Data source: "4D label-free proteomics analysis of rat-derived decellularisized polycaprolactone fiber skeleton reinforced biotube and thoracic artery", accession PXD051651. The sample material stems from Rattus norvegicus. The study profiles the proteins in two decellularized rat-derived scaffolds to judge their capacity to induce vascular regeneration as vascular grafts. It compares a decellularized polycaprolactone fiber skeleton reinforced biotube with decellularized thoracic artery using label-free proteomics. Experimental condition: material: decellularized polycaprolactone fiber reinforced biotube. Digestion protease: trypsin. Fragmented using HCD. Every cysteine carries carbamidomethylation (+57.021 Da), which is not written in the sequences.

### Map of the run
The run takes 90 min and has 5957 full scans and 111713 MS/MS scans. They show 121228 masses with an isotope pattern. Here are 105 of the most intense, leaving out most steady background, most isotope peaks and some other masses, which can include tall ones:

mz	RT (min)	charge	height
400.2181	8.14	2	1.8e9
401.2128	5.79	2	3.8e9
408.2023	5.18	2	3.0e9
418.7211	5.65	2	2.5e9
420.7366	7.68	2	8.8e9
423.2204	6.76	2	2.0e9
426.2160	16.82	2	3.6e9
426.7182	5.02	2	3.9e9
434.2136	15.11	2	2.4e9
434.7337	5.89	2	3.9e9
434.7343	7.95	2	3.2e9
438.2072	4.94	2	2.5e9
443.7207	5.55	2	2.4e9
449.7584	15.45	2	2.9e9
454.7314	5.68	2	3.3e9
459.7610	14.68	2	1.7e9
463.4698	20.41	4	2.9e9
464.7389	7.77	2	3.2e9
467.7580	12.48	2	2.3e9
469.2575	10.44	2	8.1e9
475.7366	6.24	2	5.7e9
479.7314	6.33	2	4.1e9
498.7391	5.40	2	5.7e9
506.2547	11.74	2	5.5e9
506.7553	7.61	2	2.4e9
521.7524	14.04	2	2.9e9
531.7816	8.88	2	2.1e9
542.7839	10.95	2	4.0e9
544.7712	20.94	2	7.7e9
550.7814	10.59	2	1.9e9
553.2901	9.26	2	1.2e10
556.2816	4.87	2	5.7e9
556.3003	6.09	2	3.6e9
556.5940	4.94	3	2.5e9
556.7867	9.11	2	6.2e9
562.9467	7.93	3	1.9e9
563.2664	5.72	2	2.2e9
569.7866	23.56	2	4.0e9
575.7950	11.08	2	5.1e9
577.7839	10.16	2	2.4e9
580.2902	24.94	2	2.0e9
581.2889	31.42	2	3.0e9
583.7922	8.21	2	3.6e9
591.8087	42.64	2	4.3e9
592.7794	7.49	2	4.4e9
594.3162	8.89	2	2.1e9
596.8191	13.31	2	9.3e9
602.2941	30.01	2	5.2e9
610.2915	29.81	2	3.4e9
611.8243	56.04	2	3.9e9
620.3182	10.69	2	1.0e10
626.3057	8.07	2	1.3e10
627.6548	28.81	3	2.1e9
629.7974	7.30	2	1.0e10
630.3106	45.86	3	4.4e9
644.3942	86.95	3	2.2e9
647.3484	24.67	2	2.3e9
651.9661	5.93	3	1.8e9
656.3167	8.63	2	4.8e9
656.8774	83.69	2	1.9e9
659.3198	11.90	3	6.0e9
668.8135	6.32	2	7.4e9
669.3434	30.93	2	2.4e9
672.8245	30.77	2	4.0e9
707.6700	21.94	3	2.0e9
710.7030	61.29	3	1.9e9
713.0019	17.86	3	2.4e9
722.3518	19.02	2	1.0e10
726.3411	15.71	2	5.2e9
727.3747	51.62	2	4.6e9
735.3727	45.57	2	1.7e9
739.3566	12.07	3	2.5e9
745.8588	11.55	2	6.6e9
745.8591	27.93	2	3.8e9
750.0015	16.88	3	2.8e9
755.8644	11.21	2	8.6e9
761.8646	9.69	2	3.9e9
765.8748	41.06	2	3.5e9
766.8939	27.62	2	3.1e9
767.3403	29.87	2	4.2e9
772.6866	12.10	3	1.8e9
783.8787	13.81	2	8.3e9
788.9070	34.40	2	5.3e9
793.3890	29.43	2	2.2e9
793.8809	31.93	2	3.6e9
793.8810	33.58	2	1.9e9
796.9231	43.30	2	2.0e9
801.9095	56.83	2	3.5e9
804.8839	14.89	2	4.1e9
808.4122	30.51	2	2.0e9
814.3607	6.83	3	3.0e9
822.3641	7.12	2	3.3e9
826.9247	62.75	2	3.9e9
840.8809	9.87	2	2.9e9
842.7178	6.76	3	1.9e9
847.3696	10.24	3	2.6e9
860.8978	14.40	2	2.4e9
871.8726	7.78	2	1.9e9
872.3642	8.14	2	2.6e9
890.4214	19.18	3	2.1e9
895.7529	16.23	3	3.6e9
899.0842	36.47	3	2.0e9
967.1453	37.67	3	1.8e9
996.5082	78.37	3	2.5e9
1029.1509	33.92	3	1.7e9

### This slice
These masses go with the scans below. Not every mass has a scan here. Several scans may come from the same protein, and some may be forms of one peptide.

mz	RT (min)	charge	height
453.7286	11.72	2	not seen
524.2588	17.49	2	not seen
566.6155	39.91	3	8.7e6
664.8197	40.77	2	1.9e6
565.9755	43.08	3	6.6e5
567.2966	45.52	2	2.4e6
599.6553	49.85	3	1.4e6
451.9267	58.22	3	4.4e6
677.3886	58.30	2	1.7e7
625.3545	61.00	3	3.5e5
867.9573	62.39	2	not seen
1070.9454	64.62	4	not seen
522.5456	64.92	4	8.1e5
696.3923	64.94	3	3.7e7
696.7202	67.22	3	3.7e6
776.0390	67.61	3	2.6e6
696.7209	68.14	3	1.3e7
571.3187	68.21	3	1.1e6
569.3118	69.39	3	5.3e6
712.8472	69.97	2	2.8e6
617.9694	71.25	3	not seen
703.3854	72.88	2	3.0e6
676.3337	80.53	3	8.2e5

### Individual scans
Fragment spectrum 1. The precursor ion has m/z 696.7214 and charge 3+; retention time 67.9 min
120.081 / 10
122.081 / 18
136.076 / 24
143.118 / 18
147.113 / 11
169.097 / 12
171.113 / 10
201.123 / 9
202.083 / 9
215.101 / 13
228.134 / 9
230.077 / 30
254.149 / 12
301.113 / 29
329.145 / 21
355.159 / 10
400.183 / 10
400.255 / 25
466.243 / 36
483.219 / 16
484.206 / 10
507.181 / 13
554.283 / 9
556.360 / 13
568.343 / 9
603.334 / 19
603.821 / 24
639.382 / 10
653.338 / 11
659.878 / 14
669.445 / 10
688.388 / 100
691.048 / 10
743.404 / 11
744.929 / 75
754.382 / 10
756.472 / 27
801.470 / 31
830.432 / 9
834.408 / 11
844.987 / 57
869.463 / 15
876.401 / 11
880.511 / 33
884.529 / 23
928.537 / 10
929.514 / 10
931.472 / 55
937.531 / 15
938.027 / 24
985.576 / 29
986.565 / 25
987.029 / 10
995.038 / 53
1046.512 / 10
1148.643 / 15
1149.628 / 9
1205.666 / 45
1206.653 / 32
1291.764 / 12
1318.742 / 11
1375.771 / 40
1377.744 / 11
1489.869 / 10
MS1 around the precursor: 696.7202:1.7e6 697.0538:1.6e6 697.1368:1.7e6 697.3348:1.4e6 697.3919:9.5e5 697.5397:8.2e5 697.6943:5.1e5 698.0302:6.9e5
Candidate: VN[Deamidated]NASLIGLGYTQSLRPGVK (firm, 98%)
Source protein: Non-selective voltage-gated ion channel VDAC3 (Vdac3, Q9R1Z0)
Matched peaks: imm(Y) 136.076, internal IG-CO 143.118, y_1 147.113, internal IG 171.113, internal SL 201.123, internal N[Deamidated]N-CO 202.083, b_2 215.101, internal GLG 228.134, internal N[Deamidated]N 230.077, internal PGV 254.149, internal N[Deamidated]NA 301.113, b_3 329.145, b_4 400.183, y_4 400.255, y_5 556.360, y_11++ 603.334, y_12++ 659.878, y_6 669.445, y_13++ 688.388, precursor-NH3+++ 691.048, y_14++ 744.929, y_7 756.472, y_15++ 801.470, y_16++ 844.987, y_17++ 880.511, y_8 884.529, y_18++ 937.531, y_18++ 13C 938.027, y_9 985.576, y_19++ 995.038, y_10 1148.643, y_11 1205.666, y_12 1318.742, y_13 1375.771

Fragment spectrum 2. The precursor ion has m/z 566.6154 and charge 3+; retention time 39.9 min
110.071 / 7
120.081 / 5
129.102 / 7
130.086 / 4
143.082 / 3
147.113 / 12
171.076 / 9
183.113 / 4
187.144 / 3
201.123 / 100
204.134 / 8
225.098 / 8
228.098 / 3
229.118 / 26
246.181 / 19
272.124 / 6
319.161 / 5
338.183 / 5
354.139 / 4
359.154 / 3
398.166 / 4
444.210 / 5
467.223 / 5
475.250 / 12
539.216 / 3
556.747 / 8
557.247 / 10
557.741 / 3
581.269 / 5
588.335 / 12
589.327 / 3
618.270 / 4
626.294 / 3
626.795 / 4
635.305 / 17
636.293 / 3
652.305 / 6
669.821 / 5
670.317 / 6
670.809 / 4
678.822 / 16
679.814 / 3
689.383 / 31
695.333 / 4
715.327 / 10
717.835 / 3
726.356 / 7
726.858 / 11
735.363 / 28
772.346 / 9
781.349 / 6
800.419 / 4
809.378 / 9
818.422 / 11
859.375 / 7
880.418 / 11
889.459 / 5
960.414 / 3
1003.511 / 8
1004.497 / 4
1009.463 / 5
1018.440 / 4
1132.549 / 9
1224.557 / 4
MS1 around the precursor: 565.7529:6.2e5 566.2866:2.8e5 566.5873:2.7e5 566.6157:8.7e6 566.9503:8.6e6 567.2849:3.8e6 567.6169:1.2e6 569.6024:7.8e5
Candidate: DLLSHENAETLNDVK (firm, 99%)
Source protein: Calcium uniporter protein (Mcu, A6K3V1)
Matched peaks: imm(H) 110.071, y_1-H2O 129.102, y_1-NH3 130.086, y_1 147.113, a_2 201.123, internal SH 225.098, b_2 229.118, y_2 246.181, internal LSH 338.183, internal SHE 354.139, internal TLND 444.210, internal LSHE 467.223, y_4 475.250, y_5 588.335, y_11-H2O++ 626.294, y_11-NH3++ 626.795, y_11++ 635.305, y_12-H2O++ 669.821, y_12-NH3++ 670.317, y_12++ 678.822, y_6 689.383, b_6 695.333, b_13-H2O++ 717.835, y_13-H2O++ 726.356, y_13-NH3++ 726.858, y_13++ 735.363, y_7-H2O 800.419, b_7 809.378, y_7 818.422, b_8 880.418, y_8 889.459, y_9 1003.511, b_9 1009.463, y_10 1132.549

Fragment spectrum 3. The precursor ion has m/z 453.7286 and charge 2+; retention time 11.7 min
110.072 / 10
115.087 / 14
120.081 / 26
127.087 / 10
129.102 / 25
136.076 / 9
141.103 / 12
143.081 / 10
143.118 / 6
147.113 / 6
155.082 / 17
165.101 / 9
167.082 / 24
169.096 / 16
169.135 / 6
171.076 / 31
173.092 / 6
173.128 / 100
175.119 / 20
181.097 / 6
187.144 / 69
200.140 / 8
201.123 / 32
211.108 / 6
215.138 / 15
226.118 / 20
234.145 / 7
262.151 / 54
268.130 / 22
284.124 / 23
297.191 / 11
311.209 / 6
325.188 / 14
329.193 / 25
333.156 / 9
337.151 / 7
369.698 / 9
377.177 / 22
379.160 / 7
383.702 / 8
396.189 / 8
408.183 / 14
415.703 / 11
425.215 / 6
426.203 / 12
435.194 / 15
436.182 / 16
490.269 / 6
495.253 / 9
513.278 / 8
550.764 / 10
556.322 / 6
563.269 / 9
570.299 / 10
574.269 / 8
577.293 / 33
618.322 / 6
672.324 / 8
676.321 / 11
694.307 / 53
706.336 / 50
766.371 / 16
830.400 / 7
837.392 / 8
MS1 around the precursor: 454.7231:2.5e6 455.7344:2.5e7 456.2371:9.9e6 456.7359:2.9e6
Candidate: SLESIDSR (firm, 99%)
Source protein: Large ribosomal subunit protein eL30 (Rpl30, P62890) (or a close relative)
Matched peaks: a_2 173.128, y_1 175.119, b_2 201.123, y_2 262.151, y_3 377.177, y_5 577.293, y_6 706.336

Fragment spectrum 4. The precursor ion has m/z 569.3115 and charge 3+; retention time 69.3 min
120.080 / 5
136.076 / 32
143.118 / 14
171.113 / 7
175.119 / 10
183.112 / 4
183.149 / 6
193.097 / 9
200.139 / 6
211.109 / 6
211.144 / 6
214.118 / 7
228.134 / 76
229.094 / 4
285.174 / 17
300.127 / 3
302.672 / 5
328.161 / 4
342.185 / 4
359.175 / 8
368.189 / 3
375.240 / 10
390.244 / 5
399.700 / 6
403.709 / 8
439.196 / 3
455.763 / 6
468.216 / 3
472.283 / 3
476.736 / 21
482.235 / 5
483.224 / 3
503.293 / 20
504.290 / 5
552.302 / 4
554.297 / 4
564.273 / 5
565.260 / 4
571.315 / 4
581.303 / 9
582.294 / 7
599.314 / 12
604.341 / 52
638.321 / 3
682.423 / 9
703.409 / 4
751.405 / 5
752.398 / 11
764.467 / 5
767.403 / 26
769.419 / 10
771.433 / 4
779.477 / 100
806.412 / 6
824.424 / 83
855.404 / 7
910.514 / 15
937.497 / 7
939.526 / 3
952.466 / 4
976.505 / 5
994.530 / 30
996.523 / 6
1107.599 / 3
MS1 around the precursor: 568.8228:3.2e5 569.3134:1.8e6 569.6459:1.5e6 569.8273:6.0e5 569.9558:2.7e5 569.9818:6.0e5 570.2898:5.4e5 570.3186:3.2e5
Candidate: VNNASLIGLGYTQSLR (firm, 99%)
Source protein: Non-selective voltage-gated ion channel VDAC3 (Vdac3, Q9R1Z0)
Matched peaks: imm(Y) 136.076, internal IG-CO 143.118, internal IG 171.113, y_1 175.119, b_2 214.118, internal GLG 228.134, internal NN 229.094, internal NNA 300.127, y_5++ 302.672, b_3 328.161, y_7-H2O++ 403.709, b_5-H2O 468.216, y_4 503.293, a_6 571.315, b_6-H2O 581.303, b_6-NH3 582.294, b_6 599.314, y_5 604.341, b_8-H2O 751.405, b_8-NH3 752.398, y_6 767.403, b_8 769.419, y_7-H2O 806.412, y_7 824.424, b_10 939.526, y_9 994.530

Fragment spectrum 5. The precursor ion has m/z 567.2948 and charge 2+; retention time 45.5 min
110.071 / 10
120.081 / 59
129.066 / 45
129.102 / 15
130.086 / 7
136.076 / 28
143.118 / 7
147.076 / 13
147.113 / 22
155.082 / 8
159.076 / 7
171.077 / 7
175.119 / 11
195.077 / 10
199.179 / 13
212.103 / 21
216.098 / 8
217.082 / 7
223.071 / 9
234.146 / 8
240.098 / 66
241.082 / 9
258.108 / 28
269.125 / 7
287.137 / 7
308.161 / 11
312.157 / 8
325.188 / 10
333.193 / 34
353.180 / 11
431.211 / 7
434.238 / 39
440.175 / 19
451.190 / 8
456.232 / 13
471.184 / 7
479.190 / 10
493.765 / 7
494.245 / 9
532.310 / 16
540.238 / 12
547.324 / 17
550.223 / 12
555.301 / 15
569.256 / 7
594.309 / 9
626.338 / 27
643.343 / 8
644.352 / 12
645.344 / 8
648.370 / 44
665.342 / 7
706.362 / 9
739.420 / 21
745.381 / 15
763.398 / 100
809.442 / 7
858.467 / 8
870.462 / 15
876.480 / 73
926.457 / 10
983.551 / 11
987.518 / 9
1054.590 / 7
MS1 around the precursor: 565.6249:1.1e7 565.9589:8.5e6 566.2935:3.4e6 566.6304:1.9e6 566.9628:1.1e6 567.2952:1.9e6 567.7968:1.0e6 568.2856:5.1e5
Candidate: EQIDTLTWK (firm, 99%)
Source protein: Oxidized low-density lipoprotein receptor 1 (Olr1, O70156)
Matched peaks: y_1-H2O 129.102, y_1-NH3 130.086, y_1 147.113, internal DT 217.082, b_2-H2O 240.098, b_2-NH3 241.082, b_2 258.108, y_2 333.193, b_3-H2O 353.180, internal DTLT 431.211, y_3 434.238, y_8-H2O++ 493.765, y_4 547.324, b_5-H2O 569.256, y_5 648.370, y_6-H2O 745.381, y_6 763.398, y_7-H2O 858.467, y_7 876.480, y_8-NH3 987.518

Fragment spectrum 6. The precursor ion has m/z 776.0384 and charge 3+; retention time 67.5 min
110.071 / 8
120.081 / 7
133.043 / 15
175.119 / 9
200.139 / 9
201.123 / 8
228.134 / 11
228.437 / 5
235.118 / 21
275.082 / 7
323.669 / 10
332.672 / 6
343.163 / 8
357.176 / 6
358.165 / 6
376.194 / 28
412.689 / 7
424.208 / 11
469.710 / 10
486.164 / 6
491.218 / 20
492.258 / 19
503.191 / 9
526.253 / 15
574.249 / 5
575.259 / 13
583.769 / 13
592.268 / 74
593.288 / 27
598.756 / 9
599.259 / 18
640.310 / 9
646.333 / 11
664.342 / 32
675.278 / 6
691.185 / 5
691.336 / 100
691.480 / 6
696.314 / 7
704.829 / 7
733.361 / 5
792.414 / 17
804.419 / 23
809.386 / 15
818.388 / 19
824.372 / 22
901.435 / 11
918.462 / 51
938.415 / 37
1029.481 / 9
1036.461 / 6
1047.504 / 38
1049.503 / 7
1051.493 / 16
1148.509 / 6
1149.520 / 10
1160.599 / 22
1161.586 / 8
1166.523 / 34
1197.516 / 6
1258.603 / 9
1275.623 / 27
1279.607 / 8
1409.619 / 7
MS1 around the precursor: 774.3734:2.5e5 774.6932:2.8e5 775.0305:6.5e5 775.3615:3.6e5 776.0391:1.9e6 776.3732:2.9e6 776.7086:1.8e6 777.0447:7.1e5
Candidate: HPSAVTACNLDLENLVTDSNR (firm, 99%)
Source protein: Coatomer subunit gamma-1 (Copg1, Q4AEF8)
Matched peaks: imm(H) 110.071, imm(C(cam)) 133.043, y_1 175.119, internal NL-CO 200.139, internal VT 201.123, internal NL 228.134, b_2 235.118, internal CN 275.082, b_7-H2O++ 323.669, b_7++ 332.672, internal NLD 343.163, internal LEN 357.176, y_3 376.194, b_8++ 412.689, b_9++ 469.710, y_4 491.218, b_5 492.258, internal CNLD 503.191, b_10++ 526.253, b_11-NH3++ 575.259, b_11++ 583.769, y_5 592.268, b_12++ 640.310, b_7-H2O 646.333, b_7 664.342, y_6 691.336, b_13-NH3++ 696.314, b_13++ 704.829, y_7 804.419, b_15-H2O++ 809.386, b_15++ 818.388, b_8 824.372, y_8-NH3 901.435, y_8 918.462, b_9 938.415, y_9 1047.504, b_10 1051.493, b_11-H2O 1148.509, y_10 1160.599, b_11 1166.523, y_11 1275.623, b_12 1279.607

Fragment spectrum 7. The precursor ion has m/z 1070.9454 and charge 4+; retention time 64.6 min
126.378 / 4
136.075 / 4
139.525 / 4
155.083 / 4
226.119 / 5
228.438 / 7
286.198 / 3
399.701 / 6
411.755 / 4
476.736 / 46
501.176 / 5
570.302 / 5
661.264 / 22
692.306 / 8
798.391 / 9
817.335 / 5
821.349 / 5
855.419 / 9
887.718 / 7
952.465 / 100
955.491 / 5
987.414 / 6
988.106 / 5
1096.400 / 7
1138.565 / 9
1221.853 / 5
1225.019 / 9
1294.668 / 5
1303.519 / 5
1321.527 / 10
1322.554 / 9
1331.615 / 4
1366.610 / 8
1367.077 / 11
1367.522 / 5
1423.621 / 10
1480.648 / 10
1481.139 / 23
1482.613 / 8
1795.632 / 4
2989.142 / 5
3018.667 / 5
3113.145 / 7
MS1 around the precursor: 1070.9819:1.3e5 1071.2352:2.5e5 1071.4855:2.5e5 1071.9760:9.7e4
Candidate: no reliable match

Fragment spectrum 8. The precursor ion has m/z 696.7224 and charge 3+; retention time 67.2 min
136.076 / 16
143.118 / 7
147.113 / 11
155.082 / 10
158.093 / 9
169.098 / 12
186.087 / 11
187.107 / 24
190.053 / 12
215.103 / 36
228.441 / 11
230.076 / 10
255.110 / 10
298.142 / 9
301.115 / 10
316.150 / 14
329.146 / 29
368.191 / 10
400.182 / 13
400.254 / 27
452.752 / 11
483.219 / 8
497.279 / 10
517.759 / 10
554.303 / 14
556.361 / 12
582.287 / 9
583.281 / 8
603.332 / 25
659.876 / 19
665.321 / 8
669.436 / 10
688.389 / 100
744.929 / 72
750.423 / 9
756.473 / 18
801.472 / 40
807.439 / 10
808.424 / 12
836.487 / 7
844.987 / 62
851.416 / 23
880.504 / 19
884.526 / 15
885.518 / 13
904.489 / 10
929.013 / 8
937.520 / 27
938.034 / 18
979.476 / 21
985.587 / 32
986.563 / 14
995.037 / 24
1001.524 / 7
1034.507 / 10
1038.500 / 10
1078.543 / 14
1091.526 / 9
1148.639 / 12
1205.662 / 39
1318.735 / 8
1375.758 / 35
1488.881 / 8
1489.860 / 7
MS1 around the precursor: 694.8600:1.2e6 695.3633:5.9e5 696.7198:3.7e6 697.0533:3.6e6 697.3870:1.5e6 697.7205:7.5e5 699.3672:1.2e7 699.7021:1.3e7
Same precursor as scan 1. Recurring here: scan 1's y_13, y_13++, y_14++, y_15++, y_16++, y_17++, y_18++ and y_19++.
Candidate: VN[Deamidated]NASLIGLGYTQSLRPGVK (firm, 98%)
Source protein: Non-selective voltage-gated ion channel VDAC3 (Vdac3, Q9R1Z0)
Matched peaks: imm(Y) 136.076, y_1 147.113, internal PG 155.082, internal NA-CO 158.093, internal NA 186.087, a_2 187.107, b_2 215.103, internal N[Deamidated]N 230.076, internal N[Deamidated]NA 301.115, b_3 329.146, b_4 400.182, y_4 400.254, y_5 556.361, b_6-H2O 582.287, b_6-NH3 583.281, y_11++ 603.332, y_12++ 659.876, y_6 669.436, y_13++ 688.389, y_14++ 744.929, y_7 756.473, y_15++ 801.472, y_16-NH3++ 836.487, y_16++ 844.987, y_17++ 880.504, y_8 884.526, y_18-NH3++ 929.013, y_18++ 937.520, y_9 985.587, y_19++ 995.037, y_10 1148.639, y_11 1205.662, y_12 1318.735, y_13 1375.758

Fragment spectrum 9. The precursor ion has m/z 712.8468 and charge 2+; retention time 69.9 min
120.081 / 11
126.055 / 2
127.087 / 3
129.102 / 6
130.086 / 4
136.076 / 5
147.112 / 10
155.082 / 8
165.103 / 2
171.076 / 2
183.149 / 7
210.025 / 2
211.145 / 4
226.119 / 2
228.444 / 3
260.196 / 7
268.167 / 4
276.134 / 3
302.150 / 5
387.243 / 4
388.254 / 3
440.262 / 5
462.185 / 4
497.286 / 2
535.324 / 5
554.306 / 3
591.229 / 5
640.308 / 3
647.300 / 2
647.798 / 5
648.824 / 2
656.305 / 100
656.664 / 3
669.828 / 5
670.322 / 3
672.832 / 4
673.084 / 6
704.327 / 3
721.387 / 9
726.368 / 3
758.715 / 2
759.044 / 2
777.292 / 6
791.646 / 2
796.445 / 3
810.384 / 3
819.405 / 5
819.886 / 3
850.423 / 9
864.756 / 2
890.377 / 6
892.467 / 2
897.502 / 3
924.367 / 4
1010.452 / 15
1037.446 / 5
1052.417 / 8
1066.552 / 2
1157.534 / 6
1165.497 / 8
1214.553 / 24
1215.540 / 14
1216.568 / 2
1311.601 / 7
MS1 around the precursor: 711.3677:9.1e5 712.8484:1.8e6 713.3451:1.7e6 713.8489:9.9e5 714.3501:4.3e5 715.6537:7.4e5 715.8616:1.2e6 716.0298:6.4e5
Candidate: IPGFCEGEFQIK (firm, 99%)
Source protein: Serine incorporator 3 (Serinc3, Q5U2V2)
Matched peaks: imm(F) 120.081, internal PG-CO 127.087, y_1-H2O 129.102, y_1-NH3 130.086, y_1 147.112, internal PG 155.082, a_2 183.149, b_2 211.145, y_2 260.196, b_3 268.167, internal FQ 276.134, internal PGF 302.150, y_3 388.254, y_4 535.324, y_11-H2O++ 647.300, y_11-NH3++ 647.798, y_11++ 656.305, precursor-NH3++ 704.327, y_6 721.387, y_7 850.423, b_8 890.377, y_8 1010.452, b_9 1037.446, y_9 1157.534, b_10 1165.497, y_10 1214.553, y_11 1311.601

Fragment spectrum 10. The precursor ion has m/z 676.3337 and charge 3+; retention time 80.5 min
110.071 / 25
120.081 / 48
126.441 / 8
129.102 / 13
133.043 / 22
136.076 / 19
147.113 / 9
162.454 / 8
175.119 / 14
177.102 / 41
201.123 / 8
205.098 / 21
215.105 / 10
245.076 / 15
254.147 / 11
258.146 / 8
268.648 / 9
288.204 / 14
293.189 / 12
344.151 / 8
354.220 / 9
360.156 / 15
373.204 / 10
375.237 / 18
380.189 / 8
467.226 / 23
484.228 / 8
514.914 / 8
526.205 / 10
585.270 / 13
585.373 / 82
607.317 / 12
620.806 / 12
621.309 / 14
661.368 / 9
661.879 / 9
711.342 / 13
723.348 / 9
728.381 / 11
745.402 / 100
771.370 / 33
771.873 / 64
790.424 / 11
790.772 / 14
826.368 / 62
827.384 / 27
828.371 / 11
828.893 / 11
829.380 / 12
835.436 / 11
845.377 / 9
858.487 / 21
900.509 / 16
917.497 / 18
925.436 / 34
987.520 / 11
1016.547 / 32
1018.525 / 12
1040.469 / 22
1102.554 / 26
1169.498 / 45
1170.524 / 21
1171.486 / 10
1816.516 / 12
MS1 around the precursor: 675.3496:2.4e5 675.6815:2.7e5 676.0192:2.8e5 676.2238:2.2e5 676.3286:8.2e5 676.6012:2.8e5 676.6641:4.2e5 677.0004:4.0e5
Candidate: HEISPFDVDEICPISLR (firm, 99%)
Source protein: AMP deaminase 1 (Ampd1, P10759)
Matched peaks: imm(H) 110.071, imm(F) 120.081, imm(C(cam)) 133.043, y_1 175.119, internal IS 201.123, internal DE 245.076, y_2 288.204, y_5++ 293.189, internal PFD 360.156, y_6++ 373.204, y_3 375.237, b_3 380.189, b_4 467.226, b_10++ 585.270, y_5 585.373, b_6 711.342, y_12-H2O++ 723.348, y_6-NH3 728.381, y_6 745.402, y_13-H2O++ 771.873, b_7 826.368, y_7 858.487, b_8 925.436, y_8 987.520, b_9 1040.469, y_9 1102.554, b_10 1169.498

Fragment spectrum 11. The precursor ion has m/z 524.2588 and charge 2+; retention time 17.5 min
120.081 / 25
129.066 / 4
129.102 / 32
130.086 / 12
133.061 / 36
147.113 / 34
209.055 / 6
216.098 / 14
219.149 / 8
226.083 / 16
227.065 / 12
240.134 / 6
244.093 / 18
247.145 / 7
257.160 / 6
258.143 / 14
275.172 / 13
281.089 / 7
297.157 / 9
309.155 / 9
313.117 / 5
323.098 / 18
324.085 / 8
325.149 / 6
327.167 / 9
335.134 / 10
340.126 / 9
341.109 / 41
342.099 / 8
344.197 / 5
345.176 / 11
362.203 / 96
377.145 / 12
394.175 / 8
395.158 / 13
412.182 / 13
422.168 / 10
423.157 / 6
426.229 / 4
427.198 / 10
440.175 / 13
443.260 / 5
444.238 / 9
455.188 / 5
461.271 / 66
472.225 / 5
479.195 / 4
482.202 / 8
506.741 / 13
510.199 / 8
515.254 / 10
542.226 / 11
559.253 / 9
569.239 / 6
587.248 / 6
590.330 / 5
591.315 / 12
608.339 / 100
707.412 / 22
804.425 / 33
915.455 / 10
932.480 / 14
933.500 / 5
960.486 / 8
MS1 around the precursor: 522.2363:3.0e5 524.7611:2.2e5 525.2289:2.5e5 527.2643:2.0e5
Candidate: not identified

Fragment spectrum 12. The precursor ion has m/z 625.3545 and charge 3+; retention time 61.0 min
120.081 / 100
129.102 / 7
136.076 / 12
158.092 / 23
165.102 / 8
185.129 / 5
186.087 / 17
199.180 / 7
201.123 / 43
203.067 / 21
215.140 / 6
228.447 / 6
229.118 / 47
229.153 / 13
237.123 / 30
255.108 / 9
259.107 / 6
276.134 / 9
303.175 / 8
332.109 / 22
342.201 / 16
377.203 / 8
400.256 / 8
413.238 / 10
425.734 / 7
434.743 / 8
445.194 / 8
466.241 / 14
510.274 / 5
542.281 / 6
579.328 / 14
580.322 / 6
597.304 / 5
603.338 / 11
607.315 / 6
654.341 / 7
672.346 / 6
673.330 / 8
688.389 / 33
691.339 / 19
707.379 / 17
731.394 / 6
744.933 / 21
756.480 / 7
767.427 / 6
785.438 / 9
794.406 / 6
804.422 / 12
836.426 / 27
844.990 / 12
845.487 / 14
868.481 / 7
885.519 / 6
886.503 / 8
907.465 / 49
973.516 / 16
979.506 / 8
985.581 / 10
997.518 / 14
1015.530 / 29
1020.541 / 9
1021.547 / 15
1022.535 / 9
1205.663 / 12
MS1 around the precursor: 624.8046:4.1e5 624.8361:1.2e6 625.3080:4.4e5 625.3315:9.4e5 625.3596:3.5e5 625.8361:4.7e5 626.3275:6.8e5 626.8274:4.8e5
Against scan 1, the neutral mass is about 214.10 Da lighter. The peaks in common include scan 1's y_4, y_7, y_9, y_11, y_11++, y_13++, y_14++ and y_16++. Shifted by that mass: that scan's b_4 to 186.087 (b_2 here).
Candidate: NASLIGLGYTQSLRPGVK (good, 90%)
Source protein: Non-selective voltage-gated ion channel VDAC3 (Vdac3, Q9R1Z0)
Matched peaks: y_1-H2O 129.102, imm(Y) 136.076, a_2 158.092, b_2 186.087, y_2-NH3 229.153, b_3-H2O 255.108, y_4 400.256, y_11++ 603.338, y_13++ 688.389, y_14++ 744.933, y_7 756.480, y_16++ 844.990, y_16++ 13C 845.487, y_9 985.581, y_11 1205.663

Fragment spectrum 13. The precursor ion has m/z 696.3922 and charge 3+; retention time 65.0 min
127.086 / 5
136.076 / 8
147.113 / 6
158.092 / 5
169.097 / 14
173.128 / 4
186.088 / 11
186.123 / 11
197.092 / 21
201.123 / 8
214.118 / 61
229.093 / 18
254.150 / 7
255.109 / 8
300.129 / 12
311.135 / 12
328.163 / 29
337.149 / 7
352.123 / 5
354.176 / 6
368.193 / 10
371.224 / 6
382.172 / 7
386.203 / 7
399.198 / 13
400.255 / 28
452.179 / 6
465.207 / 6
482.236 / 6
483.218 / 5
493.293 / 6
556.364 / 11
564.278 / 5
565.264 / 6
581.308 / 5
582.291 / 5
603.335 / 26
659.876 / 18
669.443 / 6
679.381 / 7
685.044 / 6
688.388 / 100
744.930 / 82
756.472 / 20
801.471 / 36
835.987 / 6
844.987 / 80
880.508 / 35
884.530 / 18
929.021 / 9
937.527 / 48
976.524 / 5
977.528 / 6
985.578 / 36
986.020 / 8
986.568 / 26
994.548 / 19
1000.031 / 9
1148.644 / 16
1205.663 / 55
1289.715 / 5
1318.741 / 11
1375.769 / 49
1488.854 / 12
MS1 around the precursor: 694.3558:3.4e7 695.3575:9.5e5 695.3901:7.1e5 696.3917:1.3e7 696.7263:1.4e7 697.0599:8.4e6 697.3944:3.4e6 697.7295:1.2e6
Relative to scan 1, the neutral mass is about 0.99 Da lighter. The peaks in common include that scan's y_12++, y_13, y_13++, y_14++, y_15++, y_16++, y_17++ and y_18++. Shifted by that mass, divided by the ion's charge: that scan's b_2 to 214.118, b_3 to 328.163, b_4 to 399.198, y_19++ to 994.548.
Candidate: VNNASLIGLGYTQSLRPGVK (firm, 99%)
Source protein: Non-selective voltage-gated ion channel VDAC3 (Vdac3, Q9R1Z0)
Matched peaks: imm(Y) 136.076, y_1 147.113, internal NA-CO 158.092, internal SL-CO 173.128, internal NA 186.088, a_2 186.123, b_2-NH3 197.092, internal SL 201.123, b_2 214.118, internal NN 229.093, internal PGV 254.150, internal NNA 300.129, b_3-NH3 311.135, b_3 328.163, b_4-NH3 382.172, internal NASL 386.203, b_4 399.198, y_4 400.255, y_9++ 493.293, b_6-H2O 581.308, b_6-NH3 582.291, y_11++ 603.335, y_12++ 659.876, y_6 669.443, y_13-H2O++ 679.381, y_13++ 688.388, y_14++ 744.930, y_7 756.472, y_15++ 801.471, y_16-H2O++ 835.987, y_16++ 844.987, y_17++ 880.508, y_8 884.530, y_18-NH3++ 929.021, y_18++ 937.527, y_9 985.578, y_19++ 994.548, y_10 1148.644, y_11 1205.663, y_12 1318.741, y_13 1375.769, y_14 1488.854

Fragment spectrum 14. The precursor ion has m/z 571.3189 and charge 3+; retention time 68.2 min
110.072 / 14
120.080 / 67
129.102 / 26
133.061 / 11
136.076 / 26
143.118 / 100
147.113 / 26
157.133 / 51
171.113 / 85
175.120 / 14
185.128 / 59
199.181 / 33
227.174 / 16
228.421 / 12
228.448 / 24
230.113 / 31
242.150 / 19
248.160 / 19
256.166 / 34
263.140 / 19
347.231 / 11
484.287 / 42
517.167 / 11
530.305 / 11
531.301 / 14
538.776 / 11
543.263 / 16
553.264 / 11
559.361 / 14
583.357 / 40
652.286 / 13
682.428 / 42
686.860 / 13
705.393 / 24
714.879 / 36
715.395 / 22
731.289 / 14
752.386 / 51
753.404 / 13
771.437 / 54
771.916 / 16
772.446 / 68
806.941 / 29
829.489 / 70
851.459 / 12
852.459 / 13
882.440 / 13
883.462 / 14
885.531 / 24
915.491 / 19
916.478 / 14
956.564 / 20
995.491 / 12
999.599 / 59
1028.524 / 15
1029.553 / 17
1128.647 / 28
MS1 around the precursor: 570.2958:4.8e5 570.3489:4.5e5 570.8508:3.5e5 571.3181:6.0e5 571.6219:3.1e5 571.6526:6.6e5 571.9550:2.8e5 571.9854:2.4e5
Candidate: VALGNEEGLFVVHVTK (firm, 99%)
Source protein: Serine/threonine-protein kinase MRCK alpha (Cdc42bpa, O54874)
Matched peaks: imm(H) 110.072, imm(F) 120.080, y_1-H2O 129.102, a_2 143.118, y_1 147.113, internal AL-CO 157.133, b_2 171.113, internal AL 185.128, internal ALG 242.150, y_2 248.160, y_3 347.231, y_4 484.287, y_5 583.357, y_6 682.428, y_13++ 714.879, y_15++ 806.941, y_7 829.489, b_9 883.462, y_9 999.599, y_10 1128.647

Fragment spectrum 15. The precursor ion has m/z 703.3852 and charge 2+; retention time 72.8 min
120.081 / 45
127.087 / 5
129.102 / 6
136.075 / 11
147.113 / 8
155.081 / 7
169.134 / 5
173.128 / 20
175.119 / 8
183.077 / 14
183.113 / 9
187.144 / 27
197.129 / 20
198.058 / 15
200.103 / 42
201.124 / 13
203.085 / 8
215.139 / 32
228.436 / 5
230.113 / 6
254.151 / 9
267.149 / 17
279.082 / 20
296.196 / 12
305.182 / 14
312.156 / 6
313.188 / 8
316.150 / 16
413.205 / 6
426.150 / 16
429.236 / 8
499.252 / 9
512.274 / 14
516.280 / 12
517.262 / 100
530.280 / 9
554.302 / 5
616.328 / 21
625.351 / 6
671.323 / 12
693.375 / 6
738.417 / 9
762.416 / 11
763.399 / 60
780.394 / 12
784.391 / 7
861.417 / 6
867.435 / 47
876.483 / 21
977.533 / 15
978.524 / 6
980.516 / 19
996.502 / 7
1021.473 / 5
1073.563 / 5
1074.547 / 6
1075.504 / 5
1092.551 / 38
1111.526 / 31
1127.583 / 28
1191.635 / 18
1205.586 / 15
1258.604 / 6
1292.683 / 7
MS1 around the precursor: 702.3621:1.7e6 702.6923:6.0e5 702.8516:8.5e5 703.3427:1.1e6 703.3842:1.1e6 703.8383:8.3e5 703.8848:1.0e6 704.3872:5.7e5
Candidate: LTVDTIFVPN[Deamidated]TGK (firm, 98%)
Source protein: Non-selective voltage-gated ion channel VDAC3 (Vdac3, Q9R1Z0)
Matched peaks: imm(F) 120.081, y_1-H2O 129.102, y_1 147.113, internal TV-CO 173.128, internal TV-H2O 183.113, a_2 187.144, b_2-H2O 197.129, internal TV 201.124, b_2 215.139, b_3-H2O 296.196, y_3 305.182, internal VPN[Deamidated] 312.156, internal TVD 316.150, internal VPN[Deamidated]T 413.205, b_4 429.236, y_5-H2O 499.252, b_5-H2O 512.274, y_5 517.262, b_5 530.280, y_6 616.328, b_6-H2O 625.351, y_7 763.399, y_8 876.483, y_9 977.533, y_10-H2O 1074.547, y_10 1092.551, y_11 1191.635, y_12 1292.683

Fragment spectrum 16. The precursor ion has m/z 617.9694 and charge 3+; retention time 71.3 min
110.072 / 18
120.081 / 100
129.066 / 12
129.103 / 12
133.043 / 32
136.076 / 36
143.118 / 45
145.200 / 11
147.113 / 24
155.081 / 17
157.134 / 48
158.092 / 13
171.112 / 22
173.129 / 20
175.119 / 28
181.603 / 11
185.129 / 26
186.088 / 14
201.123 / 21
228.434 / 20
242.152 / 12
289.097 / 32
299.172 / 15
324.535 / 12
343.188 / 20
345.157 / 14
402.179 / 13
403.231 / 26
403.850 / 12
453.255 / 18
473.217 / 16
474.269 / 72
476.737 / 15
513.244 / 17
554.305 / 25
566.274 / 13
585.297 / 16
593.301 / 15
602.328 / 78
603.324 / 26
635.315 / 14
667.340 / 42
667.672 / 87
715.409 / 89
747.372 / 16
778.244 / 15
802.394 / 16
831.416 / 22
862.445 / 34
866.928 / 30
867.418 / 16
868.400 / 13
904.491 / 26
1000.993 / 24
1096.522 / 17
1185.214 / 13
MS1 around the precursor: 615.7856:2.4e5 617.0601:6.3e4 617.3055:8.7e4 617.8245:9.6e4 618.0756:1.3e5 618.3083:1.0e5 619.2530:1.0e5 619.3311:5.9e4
Candidate: ALCQITDSTM[Oxidation]LQAVER (firm, 99%)
Source protein: Coatomer subunit gamma-1 (Copg1, Q4AEF8)
Matched peaks: imm(C(cam)) 133.043, a_2 157.134, y_1-NH3 158.092, y_1 175.119, b_2 185.129, internal QAV 299.172, b_3 345.157, internal LCQ 402.179, y_3 403.231, b_4 473.217, y_4 474.269, y_5-NH3 585.297, y_5 602.328, y_6 715.409, y_7 862.445

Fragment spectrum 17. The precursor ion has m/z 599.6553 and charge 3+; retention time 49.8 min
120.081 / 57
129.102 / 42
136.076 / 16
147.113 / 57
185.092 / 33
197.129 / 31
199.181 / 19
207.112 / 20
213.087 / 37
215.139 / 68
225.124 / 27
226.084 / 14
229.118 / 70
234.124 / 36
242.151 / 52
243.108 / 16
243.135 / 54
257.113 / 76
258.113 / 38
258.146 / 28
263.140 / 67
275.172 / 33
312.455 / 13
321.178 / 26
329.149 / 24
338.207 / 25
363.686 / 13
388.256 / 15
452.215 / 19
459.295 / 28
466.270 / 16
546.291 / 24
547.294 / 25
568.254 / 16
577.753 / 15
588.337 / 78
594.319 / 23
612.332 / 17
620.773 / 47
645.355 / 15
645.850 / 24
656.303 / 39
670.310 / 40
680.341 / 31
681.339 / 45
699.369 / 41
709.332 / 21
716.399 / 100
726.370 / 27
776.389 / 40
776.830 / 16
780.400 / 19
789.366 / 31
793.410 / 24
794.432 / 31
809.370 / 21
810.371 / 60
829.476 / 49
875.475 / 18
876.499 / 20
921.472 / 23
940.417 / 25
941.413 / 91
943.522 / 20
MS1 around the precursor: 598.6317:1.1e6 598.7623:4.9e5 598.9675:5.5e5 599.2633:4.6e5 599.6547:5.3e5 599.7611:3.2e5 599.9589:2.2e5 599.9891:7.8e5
Candidate: ELLQQNQNLQEALQK (firm, 99%)
Source protein: Oxidized low-density lipoprotein receptor 1 (Olr1, O70156)
Matched peaks: y_1-H2O 129.102, y_1 147.113, a_2 215.139, b_2-H2O 225.124, b_2 243.135, y_2-NH3 258.146, y_2 275.172, internal QEA 329.149, b_3-H2O 338.207, y_3 388.256, y_4 459.295, b_4-H2O 466.270, y_5 588.337, b_5-H2O 594.319, b_5 612.332, y_6-NH3 699.369, y_6 716.399, b_6 726.370, y_7 829.476, y_8 943.522

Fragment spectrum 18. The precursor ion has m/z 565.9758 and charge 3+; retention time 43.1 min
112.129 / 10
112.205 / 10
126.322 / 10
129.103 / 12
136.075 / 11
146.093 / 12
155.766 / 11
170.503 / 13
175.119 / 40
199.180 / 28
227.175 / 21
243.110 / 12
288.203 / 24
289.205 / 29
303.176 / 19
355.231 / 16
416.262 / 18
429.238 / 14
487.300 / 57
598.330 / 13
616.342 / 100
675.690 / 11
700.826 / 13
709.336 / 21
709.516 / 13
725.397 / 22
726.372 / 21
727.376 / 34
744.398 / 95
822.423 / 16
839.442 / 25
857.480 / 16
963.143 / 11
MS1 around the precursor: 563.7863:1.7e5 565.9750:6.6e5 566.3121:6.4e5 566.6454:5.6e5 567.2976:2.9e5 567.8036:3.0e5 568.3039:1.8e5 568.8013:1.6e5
Candidate: LLQQNQNLQEALQR (firm, 99%)
Source protein: Oxidized low-density lipoprotein receptor 1 (Olr1, O70156)
Matched peaks: y_1 175.119, a_2 199.180, b_2 227.175, internal QN 243.110, y_2 303.176, b_3 355.231, y_3 416.262, y_7++ 429.238, y_4 487.300, y_5-H2O 598.330, y_5 616.342, b_6 725.397, y_12-H2O++ 726.372, y_6-NH3 727.376, y_6 744.398, b_7-NH3 822.423, b_7 839.442, y_7 857.480

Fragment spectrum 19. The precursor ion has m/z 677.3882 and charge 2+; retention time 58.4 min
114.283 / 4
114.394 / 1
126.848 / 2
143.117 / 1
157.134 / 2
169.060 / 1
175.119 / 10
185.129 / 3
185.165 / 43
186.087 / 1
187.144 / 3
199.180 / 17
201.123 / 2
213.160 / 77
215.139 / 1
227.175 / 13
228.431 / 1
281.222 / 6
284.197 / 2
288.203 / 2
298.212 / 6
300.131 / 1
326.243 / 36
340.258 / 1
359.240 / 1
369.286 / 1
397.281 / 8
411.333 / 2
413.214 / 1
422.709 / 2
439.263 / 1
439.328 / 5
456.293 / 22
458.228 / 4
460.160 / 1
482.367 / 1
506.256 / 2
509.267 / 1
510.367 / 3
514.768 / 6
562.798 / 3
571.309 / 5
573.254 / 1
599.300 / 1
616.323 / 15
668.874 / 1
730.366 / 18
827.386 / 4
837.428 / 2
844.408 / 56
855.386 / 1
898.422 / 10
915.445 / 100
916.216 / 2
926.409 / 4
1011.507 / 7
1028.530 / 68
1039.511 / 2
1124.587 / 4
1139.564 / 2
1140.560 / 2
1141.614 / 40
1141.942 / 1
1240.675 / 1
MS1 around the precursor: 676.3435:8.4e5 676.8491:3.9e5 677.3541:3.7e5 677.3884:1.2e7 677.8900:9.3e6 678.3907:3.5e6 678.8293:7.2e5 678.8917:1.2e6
Candidate: LVILANNCPALR (firm, 99%)
Source protein: Large ribosomal subunit protein eL30 (Rpl30, P62890)
Matched peaks: internal LA-CO 157.134, y_1 175.119, internal LA 185.129, a_2 185.165, internal AN 186.087, internal IL-CO 199.180, b_2 213.160, internal IL 227.175, y_2 288.203, internal ILA 298.212, internal ANN 300.131, b_3 326.243, y_3 359.240, internal VILA 397.281, a_4 411.333, internal LANN 413.214, y_7++ 422.709, y_4-NH3 439.263, b_4 439.328, y_4 456.293, y_8++ 458.228, internal ANNC 460.160, a_5 482.367, y_9-NH3++ 506.256, b_5 510.367, y_9++ 514.768, y_10-NH3++ 562.798, y_10++ 571.309, y_5-NH3 599.300, y_5 616.323, precursor-NH3++ 668.874, y_6 730.366, y_7-NH3 827.386, y_7 844.408, y_8-NH3 898.422, y_8 915.445, y_9-NH3 1011.507, y_9 1028.530, y_10-NH3 1124.587, y_10 1141.614, y_11 1240.675

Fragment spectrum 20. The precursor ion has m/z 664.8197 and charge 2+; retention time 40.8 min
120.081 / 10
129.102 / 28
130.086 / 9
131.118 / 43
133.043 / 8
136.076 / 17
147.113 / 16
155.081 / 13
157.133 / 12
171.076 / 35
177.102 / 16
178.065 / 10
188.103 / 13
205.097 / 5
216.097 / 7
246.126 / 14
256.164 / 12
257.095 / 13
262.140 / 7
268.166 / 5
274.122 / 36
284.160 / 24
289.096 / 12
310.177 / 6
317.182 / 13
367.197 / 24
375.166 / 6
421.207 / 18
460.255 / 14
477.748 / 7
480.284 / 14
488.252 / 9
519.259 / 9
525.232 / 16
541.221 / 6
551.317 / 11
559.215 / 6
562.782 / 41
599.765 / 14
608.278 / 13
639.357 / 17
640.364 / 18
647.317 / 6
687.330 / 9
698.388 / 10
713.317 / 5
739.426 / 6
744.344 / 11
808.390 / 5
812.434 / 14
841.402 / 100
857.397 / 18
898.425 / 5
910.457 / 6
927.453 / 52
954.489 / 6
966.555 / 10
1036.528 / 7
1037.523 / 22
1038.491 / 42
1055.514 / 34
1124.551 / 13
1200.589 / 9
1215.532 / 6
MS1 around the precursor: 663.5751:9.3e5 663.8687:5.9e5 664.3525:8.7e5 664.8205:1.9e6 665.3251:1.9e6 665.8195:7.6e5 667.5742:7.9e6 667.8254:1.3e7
Candidate: LCQN[Deamidated]NFALGYK (good, 95%)
Source protein: Non-selective voltage-gated ion channel VDAC3 (Vdac3, Q9R1Z0)
Matched peaks: imm(F) 120.081, y_1-H2O 129.102, y_1-NH3 130.086, imm(C(cam)) 133.043, imm(Y) 136.076, y_1 147.113, a_2 246.126, b_2 274.122, y_2 310.177, y_3 367.197, y_4 480.284, y_5 551.317, y_10-NH3++ 599.765, y_10++ 608.278, y_6 698.388, y_7 812.434, y_8 927.453, y_9-NH3 1038.491, y_9 1055.514, y_10 1215.532

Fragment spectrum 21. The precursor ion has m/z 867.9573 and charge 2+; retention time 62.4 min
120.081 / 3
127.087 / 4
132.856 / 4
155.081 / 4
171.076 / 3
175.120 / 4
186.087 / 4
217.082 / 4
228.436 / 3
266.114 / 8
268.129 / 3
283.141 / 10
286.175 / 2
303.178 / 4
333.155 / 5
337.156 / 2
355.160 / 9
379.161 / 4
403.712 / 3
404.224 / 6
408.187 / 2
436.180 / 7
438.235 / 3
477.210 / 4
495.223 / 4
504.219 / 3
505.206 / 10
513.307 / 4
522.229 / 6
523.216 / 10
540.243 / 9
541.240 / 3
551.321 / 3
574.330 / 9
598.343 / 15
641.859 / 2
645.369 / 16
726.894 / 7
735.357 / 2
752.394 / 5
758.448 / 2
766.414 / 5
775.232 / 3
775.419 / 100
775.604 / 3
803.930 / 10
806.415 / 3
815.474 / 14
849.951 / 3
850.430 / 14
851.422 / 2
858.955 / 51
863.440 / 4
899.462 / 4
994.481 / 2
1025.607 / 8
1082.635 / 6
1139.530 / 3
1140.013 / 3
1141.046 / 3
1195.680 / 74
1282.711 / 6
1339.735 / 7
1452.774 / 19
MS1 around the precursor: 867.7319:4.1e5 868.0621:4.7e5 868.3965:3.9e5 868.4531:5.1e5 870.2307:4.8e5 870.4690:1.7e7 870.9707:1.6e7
Candidate: unassigned

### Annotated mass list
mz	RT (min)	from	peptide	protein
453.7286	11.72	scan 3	SLESIDSR	Rpl30 (or a close relative)
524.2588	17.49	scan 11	not assigned	-
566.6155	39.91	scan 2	DLLSHENAETLNDVK	Mcu
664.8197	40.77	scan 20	LCQN[Deamidated]NFALGYK	Vdac3
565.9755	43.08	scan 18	LLQQNQNLQEALQR	Olr1
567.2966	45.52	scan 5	EQIDTLTWK	Olr1
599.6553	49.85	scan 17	ELLQQNQNLQEALQK	Olr1
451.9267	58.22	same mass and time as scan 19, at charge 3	LVILANNCPALR	Rpl30
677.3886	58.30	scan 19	LVILANNCPALR	Rpl30
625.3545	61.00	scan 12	NASLIGLGYTQSLRPGVK	Vdac3
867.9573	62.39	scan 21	not assigned	-
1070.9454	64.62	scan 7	not assigned	-
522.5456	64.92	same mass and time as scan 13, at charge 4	VNNASLIGLGYTQSLRPGVK	Vdac3
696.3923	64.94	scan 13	VNNASLIGLGYTQSLRPGVK	Vdac3
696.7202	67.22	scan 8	VN[Deamidated]NASLIGLGYTQSLRPGVK	Vdac3
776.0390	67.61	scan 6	HPSAVTACNLDLENLVTDSNR	Copg1
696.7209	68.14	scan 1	VN[Deamidated]NASLIGLGYTQSLRPGVK	Vdac3
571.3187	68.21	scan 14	VALGNEEGLFVVHVTK	Cdc42bpa
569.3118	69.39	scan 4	VNNASLIGLGYTQSLR	Vdac3
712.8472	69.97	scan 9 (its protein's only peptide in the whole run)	IPGFCEGEFQIK	Serinc3 (rests on one peptide)
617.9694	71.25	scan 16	ALCQITDSTM[Oxidation]LQAVER	Copg1
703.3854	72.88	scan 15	LTVDTIFVPN[Deamidated]TGK	Vdac3
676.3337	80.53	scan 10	HEISPFDVDEICPISLR	Ampd1

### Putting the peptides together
- Scans 1, 4, 8, 12, 13, 15 and 20: 5 peptides of Non-selective voltage-gated ion channel VDAC3 (Vdac3, Q9R1Z0). These scans cover residues 97-109, 164-174 and 237-256 of its 283 residues.
- Scans 3 and 19: 2 peptides of Large ribosomal subunit protein eL30 (Rpl30, P62890). These scans cover residues 10-17 and 45-56 of its 115 residues. 1 of the peptides could also come from a close relative.
- Scans 5, 17 and 18: 3 peptides of Oxidized low-density lipoprotein receptor 1 (Olr1, O70156). These scans cover residues 103-111, 122-135 and 167-181 of its 364 residues.
- Scans 6 and 16: 2 peptides of Coatomer subunit gamma-1 (Copg1, Q4AEF8). These scans cover residues 127-142 and 318-338 of its 874 residues.